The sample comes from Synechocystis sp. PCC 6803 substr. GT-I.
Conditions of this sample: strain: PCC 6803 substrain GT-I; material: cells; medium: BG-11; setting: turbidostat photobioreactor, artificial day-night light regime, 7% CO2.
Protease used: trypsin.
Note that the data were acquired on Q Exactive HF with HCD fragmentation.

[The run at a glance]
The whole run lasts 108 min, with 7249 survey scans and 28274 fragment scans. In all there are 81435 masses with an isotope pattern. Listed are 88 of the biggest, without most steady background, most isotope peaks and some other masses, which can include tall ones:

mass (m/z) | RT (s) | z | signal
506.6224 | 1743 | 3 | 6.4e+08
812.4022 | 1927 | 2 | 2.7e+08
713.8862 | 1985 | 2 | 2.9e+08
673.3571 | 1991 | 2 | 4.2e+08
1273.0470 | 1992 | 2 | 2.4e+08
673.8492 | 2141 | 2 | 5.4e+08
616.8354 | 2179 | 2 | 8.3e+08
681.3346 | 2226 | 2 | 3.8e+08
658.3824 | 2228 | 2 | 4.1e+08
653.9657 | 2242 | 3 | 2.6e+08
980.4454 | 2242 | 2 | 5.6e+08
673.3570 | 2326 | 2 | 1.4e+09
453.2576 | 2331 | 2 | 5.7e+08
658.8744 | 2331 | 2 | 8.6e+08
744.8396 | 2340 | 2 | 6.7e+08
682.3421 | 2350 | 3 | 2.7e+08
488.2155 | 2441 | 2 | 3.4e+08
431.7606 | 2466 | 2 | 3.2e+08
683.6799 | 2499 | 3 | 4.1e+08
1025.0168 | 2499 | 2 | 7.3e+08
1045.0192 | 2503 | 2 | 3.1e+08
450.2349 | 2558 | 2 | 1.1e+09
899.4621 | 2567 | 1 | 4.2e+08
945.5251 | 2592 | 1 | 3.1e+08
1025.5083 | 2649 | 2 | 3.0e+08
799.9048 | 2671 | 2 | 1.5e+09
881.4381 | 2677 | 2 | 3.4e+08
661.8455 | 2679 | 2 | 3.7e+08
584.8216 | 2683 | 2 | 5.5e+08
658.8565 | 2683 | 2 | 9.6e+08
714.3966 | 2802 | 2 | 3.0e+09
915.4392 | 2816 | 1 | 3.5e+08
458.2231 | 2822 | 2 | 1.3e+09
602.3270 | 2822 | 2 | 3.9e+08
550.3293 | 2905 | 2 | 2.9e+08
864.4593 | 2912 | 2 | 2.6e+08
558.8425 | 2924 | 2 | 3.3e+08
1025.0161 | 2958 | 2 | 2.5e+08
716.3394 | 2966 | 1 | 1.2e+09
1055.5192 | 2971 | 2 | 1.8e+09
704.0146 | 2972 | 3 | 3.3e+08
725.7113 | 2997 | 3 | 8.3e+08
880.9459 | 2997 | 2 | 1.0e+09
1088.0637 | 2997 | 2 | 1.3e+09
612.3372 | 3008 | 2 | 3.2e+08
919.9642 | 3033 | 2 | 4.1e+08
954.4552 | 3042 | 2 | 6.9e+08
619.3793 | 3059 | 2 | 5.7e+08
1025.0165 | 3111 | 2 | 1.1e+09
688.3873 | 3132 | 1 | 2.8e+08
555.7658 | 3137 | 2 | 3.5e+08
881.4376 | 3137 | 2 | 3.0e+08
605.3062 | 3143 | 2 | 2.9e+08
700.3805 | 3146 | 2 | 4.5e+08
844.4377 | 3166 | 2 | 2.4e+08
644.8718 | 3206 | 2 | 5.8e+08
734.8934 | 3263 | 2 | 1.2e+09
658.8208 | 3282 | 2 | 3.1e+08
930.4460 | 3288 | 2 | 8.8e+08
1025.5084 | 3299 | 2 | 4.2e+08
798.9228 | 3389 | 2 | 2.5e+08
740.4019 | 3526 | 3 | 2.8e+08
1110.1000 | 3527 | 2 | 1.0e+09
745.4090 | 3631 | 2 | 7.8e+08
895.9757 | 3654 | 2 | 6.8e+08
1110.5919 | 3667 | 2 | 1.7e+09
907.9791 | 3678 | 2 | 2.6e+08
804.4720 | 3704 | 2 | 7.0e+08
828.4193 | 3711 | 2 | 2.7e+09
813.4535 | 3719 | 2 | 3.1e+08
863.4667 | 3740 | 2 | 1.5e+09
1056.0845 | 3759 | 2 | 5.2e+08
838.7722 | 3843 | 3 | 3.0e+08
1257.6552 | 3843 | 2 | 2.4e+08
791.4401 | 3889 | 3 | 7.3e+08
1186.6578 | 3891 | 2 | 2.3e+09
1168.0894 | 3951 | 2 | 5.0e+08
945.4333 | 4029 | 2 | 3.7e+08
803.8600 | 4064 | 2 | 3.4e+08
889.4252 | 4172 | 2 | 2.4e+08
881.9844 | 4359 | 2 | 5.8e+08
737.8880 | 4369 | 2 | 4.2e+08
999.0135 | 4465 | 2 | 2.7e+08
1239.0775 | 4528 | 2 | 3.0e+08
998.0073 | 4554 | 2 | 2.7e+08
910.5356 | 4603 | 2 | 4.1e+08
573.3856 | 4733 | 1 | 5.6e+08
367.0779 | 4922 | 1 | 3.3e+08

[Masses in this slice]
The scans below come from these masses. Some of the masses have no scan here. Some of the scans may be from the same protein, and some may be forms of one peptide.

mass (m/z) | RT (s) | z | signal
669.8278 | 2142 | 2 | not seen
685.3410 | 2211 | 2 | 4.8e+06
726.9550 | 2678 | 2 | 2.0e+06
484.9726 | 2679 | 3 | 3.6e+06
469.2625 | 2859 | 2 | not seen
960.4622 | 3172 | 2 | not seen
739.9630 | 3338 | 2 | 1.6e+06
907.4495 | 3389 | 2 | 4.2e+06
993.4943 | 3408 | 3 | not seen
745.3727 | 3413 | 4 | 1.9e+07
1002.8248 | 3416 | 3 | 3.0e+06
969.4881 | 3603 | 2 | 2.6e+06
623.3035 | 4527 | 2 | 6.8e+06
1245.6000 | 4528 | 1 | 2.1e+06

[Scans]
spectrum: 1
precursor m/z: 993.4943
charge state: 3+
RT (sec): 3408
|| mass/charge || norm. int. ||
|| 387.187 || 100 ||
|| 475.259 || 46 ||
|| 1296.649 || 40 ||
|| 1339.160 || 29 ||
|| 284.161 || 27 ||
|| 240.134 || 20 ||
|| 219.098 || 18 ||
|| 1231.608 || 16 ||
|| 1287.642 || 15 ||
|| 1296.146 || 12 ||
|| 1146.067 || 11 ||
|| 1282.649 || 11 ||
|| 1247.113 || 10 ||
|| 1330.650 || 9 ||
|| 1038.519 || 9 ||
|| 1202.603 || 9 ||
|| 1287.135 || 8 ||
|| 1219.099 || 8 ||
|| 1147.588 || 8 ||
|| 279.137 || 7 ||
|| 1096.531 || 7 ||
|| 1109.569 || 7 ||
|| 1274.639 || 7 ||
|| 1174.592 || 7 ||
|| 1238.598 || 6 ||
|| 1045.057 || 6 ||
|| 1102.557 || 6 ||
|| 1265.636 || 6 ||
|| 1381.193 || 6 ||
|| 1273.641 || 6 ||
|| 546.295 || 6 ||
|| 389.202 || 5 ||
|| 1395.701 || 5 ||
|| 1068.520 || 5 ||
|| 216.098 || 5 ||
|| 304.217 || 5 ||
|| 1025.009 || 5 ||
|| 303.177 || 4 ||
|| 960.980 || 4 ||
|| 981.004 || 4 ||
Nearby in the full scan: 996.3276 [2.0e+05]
Assigned peaks:
219.10	y2+
387.19	y4+
1045.06	y20++
1109.57	y21++
1231.61	y23++
1339.16	y25++
1395.70	y26++
389.20	b4+
1247.11	b23++
1296.65	b24++
1287.14	y24-NH3++
1330.65	y25-NH3++
284.16	b3-H2O+
1238.60	b23-NH3++
1287.64	b24-H2O++
216.10	internal-SQ
240.13	internal-PAA
Likeliest peptide: TSLSQDEESQLQAVLDRHGLLDGVPAAE
Conf.: 90%
Alternatives: none found
Protein: Sll1106 protein (sll1106, P74720)

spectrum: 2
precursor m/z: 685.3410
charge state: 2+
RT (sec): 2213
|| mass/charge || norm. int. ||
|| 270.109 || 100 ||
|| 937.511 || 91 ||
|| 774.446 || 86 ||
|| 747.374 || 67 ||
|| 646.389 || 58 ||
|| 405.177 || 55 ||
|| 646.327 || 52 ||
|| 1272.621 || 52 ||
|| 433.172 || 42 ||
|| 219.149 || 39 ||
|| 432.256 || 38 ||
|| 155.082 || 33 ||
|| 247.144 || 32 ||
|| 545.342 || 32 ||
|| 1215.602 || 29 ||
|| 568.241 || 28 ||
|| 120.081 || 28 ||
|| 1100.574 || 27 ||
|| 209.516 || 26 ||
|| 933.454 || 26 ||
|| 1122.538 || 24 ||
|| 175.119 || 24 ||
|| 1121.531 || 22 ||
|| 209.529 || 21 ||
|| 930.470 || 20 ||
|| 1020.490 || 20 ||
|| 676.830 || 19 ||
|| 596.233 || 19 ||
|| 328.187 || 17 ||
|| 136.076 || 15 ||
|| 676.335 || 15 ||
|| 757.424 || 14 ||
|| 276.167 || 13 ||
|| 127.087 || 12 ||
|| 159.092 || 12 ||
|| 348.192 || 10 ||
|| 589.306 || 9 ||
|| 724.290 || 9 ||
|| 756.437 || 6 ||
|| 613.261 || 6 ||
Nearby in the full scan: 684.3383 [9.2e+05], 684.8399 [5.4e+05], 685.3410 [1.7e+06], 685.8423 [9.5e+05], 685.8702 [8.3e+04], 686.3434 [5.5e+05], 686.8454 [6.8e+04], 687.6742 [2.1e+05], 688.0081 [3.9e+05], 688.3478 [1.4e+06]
Assigned peaks:
175.12	y1+
276.17	y2+
432.26	y4+
545.34	y5+
646.39	y6+
774.45	y7+
937.51	y8+
1100.57	y9+
1215.60	y10+
1272.62	y11+
155.08	b2+
270.11	b3+
433.17	b4+
596.23	b5+
724.29	b6+
756.44	y7-H2O+
757.42	y7-NH3+
127.09	a2+
405.18	a4+
568.24	a5+
676.34	prec-H2O++
676.83	prec-NH3++
136.08	imm(Y)
Likeliest peptide: PGDYYQTLGVTR
Conf.: 99%
Alternatives: none found
Protein: Chaperone protein DnaJ 1 (dnaJ1, Q55505)
Probable co-eluting peptide: VFTSWTGGGAAASR (2+), giving b2+ 247.14, b3+ 348.19, y7+ 589.31, y8+ 646.33, y9+ 747.37, y10+ 933.45, y11+ 1020.49, y12+ 1121.53

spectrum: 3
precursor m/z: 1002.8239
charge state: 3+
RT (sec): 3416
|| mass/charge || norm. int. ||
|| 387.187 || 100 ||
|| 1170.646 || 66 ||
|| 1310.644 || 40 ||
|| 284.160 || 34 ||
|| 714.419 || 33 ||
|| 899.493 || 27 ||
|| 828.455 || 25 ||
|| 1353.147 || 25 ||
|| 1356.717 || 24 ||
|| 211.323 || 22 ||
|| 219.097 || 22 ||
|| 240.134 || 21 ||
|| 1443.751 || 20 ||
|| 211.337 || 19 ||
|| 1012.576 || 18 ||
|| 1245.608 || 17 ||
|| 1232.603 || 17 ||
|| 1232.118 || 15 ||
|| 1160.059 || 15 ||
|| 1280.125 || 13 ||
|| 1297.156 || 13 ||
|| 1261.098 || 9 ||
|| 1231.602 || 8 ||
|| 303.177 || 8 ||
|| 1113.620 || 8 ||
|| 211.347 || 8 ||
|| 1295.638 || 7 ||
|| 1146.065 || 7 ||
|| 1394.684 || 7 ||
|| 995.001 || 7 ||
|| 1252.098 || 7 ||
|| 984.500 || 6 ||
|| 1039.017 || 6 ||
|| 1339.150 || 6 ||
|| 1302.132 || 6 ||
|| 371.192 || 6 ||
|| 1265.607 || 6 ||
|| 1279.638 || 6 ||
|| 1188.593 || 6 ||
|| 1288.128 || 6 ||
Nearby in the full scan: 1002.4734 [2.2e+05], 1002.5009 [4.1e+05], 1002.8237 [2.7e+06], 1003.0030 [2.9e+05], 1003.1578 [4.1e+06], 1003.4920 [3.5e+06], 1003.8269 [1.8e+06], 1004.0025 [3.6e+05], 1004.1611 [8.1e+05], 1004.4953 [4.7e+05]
Assigned peaks:
219.10	y2+
387.19	y4+
1245.61	y23++
1353.15	y25++
1232.60	b22++
1261.10	b23++
1310.64	b24++
1394.68	b26++
284.16	b3-H2O+
371.19	b4-H2O+
1252.10	b23-H2O++
1302.13	b24-NH3++
240.13	internal-PAA
Likeliest peptide: TSLSQDEES(fo)QLQAVLDRHGLLDGVPAAE
Conf.: 20%
Alternatives: TSLS(fo)QDEESQLQAVLDRHGLLDGVPAAE (confidence 10%); none of these (confidence 70%)
Protein: Sll1106 protein (sll1106, P74720), if the peptide is right

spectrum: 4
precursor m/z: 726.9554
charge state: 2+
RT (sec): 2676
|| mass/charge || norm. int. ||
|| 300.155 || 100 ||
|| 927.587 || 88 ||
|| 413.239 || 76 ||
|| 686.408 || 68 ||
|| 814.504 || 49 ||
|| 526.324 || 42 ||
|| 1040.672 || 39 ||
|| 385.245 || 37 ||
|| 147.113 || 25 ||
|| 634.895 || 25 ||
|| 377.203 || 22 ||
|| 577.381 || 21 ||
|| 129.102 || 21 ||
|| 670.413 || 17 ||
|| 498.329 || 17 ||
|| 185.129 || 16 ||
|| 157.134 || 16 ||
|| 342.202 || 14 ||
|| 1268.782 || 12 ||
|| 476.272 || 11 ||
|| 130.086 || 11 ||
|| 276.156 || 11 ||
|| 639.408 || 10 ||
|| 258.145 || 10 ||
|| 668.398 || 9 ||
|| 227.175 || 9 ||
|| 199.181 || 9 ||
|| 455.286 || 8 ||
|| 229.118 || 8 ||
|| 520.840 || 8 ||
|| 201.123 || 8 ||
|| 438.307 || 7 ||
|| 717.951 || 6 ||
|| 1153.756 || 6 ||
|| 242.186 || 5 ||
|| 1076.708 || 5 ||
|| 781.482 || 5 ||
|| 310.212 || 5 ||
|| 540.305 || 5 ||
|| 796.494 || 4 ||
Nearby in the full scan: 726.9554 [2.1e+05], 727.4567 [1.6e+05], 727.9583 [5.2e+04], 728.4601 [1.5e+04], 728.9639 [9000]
Assigned peaks:
147.11	y1+
276.16	y2+
377.20	y3+
476.27	y4+
686.41	y6+
814.50	y7+
927.59	y8+
1040.67	y9+
520.84	y9++
1153.76	y10+
577.38	y10++
1268.78	y11+
634.90	y11++
670.41	y12++
185.13	b2+
300.16	b3+
413.24	b4+
526.32	b5+
639.41	b6+
1076.71	b10+
129.10	y1-H2O+
130.09	y1-NH3+
258.15	y2-H2O+
668.40	y6-H2O+
796.49	y7-H2O+
157.13	a2+
385.25	a4+
498.33	a5+
717.95	prec-H2O++
199.18	internal-LI-CO
201.12	internal-VT
227.18	internal-LI
229.12	internal-DL
242.19	internal-IK
310.21	internal-PIV
342.20	internal-DLI
438.31	internal-KPIV
455.29	internal-DLII
540.31	internal-PIVTE
Likeliest peptide: LADLIIKPIVTEK
Conf.: 99%
Alternatives: none found
Protein: Large ribosomal subunit protein uL23 (rplW, P73318)

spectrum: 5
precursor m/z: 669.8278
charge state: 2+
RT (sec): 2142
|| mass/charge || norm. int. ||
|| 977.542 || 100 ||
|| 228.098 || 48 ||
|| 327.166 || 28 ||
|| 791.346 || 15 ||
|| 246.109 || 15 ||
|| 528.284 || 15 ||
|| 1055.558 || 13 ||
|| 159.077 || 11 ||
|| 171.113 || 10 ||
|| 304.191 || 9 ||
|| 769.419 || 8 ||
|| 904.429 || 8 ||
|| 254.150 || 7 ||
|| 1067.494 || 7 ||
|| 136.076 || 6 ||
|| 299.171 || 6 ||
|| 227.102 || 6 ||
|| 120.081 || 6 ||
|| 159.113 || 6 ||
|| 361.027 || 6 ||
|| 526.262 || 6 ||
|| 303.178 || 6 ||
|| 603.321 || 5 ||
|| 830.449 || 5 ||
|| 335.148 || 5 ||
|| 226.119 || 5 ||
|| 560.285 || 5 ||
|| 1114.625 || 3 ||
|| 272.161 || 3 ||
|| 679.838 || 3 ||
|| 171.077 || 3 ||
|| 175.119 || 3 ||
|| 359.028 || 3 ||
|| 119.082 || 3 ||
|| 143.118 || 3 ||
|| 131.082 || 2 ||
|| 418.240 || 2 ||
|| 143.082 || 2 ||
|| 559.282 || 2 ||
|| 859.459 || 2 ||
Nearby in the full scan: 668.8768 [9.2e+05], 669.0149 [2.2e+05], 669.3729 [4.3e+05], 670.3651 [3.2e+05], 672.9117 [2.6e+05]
Assigned peaks:
175.12	y1+
335.15	y2+
791.35	y7+
904.43	y8+
1067.49	y9+
159.08	b2+
272.16	b3+
254.15	b3-H2O+
131.08	a2+
136.08	imm(Y)
Likeliest peptide: ASIYLGQGVDC(cam)R
Conf.: 99%
Alternatives: none found
Protein: Slr0870 protein (slr0870, P73766)

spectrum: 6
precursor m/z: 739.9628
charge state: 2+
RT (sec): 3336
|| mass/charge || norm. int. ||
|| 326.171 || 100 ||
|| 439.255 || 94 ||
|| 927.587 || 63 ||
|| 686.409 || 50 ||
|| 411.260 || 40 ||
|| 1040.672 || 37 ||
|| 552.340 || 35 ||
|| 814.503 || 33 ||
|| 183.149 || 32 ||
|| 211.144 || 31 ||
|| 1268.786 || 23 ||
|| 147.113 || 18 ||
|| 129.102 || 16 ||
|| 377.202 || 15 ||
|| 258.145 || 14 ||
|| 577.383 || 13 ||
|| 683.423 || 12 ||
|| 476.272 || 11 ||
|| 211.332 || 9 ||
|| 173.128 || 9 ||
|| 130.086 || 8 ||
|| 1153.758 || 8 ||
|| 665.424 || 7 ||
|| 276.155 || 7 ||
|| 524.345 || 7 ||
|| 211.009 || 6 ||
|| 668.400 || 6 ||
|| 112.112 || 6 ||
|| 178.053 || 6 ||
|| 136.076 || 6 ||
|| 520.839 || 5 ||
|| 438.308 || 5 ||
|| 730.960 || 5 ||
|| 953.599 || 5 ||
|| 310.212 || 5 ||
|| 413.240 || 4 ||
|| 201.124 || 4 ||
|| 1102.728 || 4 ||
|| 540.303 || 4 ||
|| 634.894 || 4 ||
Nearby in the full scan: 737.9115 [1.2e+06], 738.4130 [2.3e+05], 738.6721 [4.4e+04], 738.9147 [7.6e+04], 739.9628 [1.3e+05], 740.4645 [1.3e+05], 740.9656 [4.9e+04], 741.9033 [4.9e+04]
Compared with scan 4, this peptide measures about 26.01 Da heavier. Recurring here: scan 4's y7+, y8+, y9+, y9++, y10+, y10++, y11+ and y11++. Shifted by that mass: scan 4's b2+ to 211.14, b3+ to 326.17, b4+ to 439.26, b5+ to 552.34, b6+ to 665.42.
Assigned peaks:
147.11	y1+
276.16	y2+
377.20	y3+
476.27	y4+
686.41	y6+
814.50	y7+
927.59	y8+
1040.67	y9+
520.84	y9++
1153.76	y10+
577.38	y10++
1268.79	y11+
634.89	y11++
211.14	b2+
326.17	b3+
439.26	b4+
552.34	b5+
665.42	b6+
1102.73	b10+
129.10	y1-H2O+
130.09	y1-NH3+
258.15	y2-H2O+
668.40	y6-H2O+
112.11	a1+
183.15	a2+
411.26	a4+
524.35	a5+
730.96	prec-H2O++
173.13	internal-VT-CO
201.12	internal-VT
310.21	internal-PIV
413.24	internal-ADLI
438.31	internal-KPIV
540.30	internal-PIVTE
Likeliest peptide: (+26)-LADLIIKPIVTEK
Conf.: 80%
Alternatives: none of these (confidence 20%)
Protein: Large ribosomal subunit protein uL23 (rplW, P73318), if the peptide is right

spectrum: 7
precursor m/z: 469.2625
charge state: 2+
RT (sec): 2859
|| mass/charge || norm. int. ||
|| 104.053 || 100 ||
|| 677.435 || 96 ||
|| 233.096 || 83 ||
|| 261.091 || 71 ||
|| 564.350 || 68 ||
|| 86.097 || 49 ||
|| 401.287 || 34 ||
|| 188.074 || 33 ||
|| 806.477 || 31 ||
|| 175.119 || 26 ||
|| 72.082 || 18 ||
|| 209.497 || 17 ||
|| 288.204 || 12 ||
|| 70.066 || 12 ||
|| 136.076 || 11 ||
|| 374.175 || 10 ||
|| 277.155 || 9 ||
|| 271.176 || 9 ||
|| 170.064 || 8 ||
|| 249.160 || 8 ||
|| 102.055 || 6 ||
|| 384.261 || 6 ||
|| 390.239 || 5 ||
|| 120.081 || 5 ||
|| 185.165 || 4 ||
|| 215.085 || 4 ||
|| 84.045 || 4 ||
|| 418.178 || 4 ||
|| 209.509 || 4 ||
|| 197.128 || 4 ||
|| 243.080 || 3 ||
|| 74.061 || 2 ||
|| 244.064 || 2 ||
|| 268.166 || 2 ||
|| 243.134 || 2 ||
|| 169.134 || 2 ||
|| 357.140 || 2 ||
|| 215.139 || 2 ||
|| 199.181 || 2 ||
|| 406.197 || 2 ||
Assigned peaks:
175.12	y1+
288.20	y2+
401.29	y3+
564.35	y4+
677.44	y5+
806.48	y6+
261.09	b2+
374.18	b3+
271.18	y2-NH3+
384.26	y3-NH3+
243.08	b2-H2O+
233.10	a2+
215.14	internal-EL-CO
243.13	internal-EL
249.16	internal-LY-CO
277.16	internal-LY
390.24	internal-LYL
406.20	internal-ELY
84.05	imm(E-H2O)
86.10	imm(L/I)
102.06	imm(E)
104.05	imm(M)
136.08	imm(Y)
Likeliest peptide: MELYLIR
Conf.: 99%
Alternatives: none found
Protein: Uncharacterized protein sll0400 (sll0400, Q55129)

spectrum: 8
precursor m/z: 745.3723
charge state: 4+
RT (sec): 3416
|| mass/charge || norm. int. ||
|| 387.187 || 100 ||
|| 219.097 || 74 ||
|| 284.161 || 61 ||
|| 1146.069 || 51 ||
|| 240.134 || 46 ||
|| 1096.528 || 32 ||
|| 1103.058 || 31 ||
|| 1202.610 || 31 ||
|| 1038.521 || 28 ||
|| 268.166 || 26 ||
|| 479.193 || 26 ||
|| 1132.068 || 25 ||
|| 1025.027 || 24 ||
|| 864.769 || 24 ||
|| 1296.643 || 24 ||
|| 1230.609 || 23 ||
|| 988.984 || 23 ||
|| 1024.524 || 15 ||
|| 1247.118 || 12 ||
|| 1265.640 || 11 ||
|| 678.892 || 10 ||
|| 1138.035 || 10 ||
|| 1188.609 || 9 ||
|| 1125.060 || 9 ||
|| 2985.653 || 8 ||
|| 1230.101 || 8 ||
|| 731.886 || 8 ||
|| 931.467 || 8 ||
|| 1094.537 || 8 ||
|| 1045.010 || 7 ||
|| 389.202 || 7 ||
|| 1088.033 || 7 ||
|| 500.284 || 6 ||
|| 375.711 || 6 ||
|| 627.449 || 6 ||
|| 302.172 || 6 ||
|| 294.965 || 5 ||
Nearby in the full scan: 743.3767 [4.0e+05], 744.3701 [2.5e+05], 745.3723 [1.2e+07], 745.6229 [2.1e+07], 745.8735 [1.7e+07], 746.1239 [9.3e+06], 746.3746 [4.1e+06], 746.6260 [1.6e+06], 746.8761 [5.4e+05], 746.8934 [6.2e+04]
The same neutral mass as scan 1, at another charge and at about the same time. Recurring here: scan 1's b4+, b23++, b24++, y2+ and y4+.
Assigned peaks:
219.10	y2+
387.19	y4+
731.89	y14++
302.17	b3+
389.20	b4+
1247.12	b23++
1296.64	b24++
864.77	b24+++
284.16	b3-H2O+
240.13	internal-PAA
268.17	internal-VPA
Likeliest peptide: TSLSQDEESQLQAVLDRHGLLDGVPAAE
Conf.: 60%
Alternatives: none of these (confidence 40%)
Protein: Sll1106 protein (sll1106, P74720), if the peptide is right

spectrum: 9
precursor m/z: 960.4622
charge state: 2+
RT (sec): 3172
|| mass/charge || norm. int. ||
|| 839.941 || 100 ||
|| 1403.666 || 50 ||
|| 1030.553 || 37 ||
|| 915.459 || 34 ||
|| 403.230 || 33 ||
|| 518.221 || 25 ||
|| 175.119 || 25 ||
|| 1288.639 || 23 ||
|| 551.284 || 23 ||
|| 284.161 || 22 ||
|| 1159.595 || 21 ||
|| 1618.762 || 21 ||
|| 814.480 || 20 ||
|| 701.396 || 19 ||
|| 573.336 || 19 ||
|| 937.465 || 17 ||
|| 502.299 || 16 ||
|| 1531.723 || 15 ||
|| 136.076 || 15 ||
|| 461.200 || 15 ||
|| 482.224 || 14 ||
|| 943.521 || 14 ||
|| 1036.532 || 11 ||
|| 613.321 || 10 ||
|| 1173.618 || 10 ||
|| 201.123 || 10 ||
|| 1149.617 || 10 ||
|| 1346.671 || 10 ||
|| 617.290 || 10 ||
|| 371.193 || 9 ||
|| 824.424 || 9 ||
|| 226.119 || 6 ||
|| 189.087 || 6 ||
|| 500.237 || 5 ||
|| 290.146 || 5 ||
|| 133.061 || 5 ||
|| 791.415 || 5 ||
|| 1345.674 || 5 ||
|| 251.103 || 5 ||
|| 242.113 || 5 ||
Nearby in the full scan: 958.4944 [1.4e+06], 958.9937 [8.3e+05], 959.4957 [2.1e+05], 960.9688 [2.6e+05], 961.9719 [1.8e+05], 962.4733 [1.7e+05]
Assigned peaks:
175.12	y1+
290.15	y2+
403.23	y3+
502.30	y4+
573.34	y5+
701.40	y6+
814.48	y7+
943.52	y8+
1030.55	y9+
1159.60	y10+
1288.64	y11+
1403.67	y12+
1531.72	y13+
1618.76	y14+
189.09	b2+
284.16	b3-H2O+
371.19	b4-H2O+
500.24	b5-NH3+
201.12	internal-SL
Likeliest peptide: TSLSQDEESQ(deam)LQAVLDR
Conf.: 99%
Alternatives: none found
Protein: Sll1106 protein (sll1106, P74720)

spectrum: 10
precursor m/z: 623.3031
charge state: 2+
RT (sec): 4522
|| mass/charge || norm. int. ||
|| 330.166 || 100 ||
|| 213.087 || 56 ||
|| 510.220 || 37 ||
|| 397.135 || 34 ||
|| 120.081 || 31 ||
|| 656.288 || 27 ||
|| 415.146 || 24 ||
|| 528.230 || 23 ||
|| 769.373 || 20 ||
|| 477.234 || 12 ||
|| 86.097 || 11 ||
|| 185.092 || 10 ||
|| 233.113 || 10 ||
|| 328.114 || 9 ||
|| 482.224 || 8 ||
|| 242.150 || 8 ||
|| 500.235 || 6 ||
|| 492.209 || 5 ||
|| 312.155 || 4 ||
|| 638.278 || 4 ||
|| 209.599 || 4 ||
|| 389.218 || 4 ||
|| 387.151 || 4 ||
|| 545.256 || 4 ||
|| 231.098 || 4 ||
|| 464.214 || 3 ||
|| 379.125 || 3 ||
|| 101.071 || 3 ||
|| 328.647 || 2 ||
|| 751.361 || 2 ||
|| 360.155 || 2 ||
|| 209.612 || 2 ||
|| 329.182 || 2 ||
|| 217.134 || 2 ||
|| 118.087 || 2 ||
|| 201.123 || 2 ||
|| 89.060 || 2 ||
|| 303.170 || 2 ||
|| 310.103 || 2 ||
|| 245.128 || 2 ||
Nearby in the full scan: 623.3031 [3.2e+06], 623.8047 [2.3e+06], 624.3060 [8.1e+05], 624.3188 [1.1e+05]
Assigned peaks:
118.09	y1+
233.11	y2+
330.17	y3+
477.23	y4+
213.09	b2+
328.11	b3+
415.15	b4+
528.23	b5+
656.29	b6+
769.37	b7+
312.16	y3-H2O+
310.10	b3-H2O+
397.14	b4-H2O+
510.22	b5-H2O+
638.28	b6-H2O+
751.36	b7-H2O+
185.09	a2+
387.15	a4+
500.24	a5+
201.12	internal-SI
217.13	internal-FP-CO
242.15	internal-IQ
245.13	internal-FP
329.18	internal-SIQ
360.16	internal-FPD
389.22	internal-QLF
86.10	imm(L/I)
101.07	imm(Q)
120.08	imm(F)
Likeliest peptide: (+26)-EGDSIQLFPDV
Conf.: 90%
Alternatives: none found
Protein: Large ribosomal subunit protein uL23 (rplW, P73318)

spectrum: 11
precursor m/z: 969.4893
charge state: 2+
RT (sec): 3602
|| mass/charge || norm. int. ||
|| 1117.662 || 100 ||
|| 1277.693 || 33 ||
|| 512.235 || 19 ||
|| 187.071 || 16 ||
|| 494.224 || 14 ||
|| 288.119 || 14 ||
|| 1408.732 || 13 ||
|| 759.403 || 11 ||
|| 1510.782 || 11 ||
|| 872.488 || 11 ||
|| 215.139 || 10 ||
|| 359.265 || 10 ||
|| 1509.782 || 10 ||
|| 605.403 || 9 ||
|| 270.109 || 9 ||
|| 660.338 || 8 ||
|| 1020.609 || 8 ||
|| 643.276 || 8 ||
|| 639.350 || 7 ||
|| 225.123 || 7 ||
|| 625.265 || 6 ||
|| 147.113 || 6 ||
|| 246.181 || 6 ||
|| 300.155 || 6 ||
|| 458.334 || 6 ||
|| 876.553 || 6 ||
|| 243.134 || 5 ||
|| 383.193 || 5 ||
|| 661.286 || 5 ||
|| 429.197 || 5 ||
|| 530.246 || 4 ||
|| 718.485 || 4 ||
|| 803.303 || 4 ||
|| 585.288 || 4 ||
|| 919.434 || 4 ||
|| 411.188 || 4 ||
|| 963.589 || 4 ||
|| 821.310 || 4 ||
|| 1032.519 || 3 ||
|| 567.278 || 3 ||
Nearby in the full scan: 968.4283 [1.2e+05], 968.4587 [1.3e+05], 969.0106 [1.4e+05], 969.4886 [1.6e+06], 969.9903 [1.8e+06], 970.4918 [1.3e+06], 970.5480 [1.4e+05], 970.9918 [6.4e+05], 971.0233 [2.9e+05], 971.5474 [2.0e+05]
Assigned peaks:
147.11	y1+
246.18	y2+
359.27	y3+
458.33	y4+
605.40	y5+
718.49	y6+
876.55	y8+
963.59	y9+
1020.61	y10+
1117.66	y11+
1277.69	y12+
639.35	y12++
1408.73	y13+
1509.78	y14+
243.13	b2+
300.16	b3+
429.20	b4+
530.25	b5+
661.29	b6+
821.31	b7+
225.12	b2-H2O+
411.19	b4-H2O+
512.24	b5-H2O+
643.28	b6-H2O+
803.30	b7-H2O+
215.14	a2+
187.07	internal-GE
270.11	internal-GET-H2O
288.12	internal-GET
1510.78	y14+ iso1
Likeliest peptide: ELGETMC(cam)PGSSALFVLVK
Conf.: 99%
Alternatives: none found
Protein: Sll1106 protein (sll1106, P74720)

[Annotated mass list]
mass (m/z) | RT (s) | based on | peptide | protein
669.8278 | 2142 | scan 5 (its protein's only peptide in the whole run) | ASIYLGQGVDC(cam)R | Slr0870 protein (P73766) (rests on one peptide)
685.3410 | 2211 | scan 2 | PGDYYQTLGVTR | dnaJ1
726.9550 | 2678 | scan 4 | LADLIIKPIVTEK | rplW
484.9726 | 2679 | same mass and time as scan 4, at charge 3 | LADLIIKPIVTEK | rplW
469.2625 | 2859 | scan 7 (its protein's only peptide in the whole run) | MELYLIR | sll0400 (rests on one peptide)
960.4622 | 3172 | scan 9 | TSLSQDEESQ(deam)LQAVLDR | Sll1106 protein (P74720)
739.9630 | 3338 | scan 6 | (+26)-LADLIIKPIVTEK (uncertain) | rplW, if the peptide is right
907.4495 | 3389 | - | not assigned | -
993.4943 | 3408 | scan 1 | TSLSQDEESQLQAVLDRHGLLDGVPAAE | Sll1106 protein (P74720)
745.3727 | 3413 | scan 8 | TSLSQDEESQLQAVLDRHGLLDGVPAAE (uncertain) | Sll1106 protein (P74720), if the peptide is right
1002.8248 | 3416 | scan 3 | TSLSQDEES(fo)QLQAVLDRHGLLDGVPAAE (only a guess) | Sll1106 protein (P74720), if the peptide is right
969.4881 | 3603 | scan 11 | ELGETMC(cam)PGSSALFVLVK | Sll1106 protein (P74720)
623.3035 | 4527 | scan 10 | (+26)-EGDSIQLFPDV | rplW
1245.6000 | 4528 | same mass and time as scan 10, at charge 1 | (+26)-EGDSIQLFPDV | rplW

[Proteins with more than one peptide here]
- Scans 1, 9 and 11: 3 peptides of Sll1106 protein (sll1106, P74720). These scans cover residues 106-123 and 144-171 of its 171 residues. Scans 3 and 8 may belong here too.
- Scans 4 and 10: 2 peptides of Large ribosomal subunit protein uL23 (rplW, P73318). These scans cover residues 10-22 and 91-101 of its 101 residues. Scan 6 may belong here too.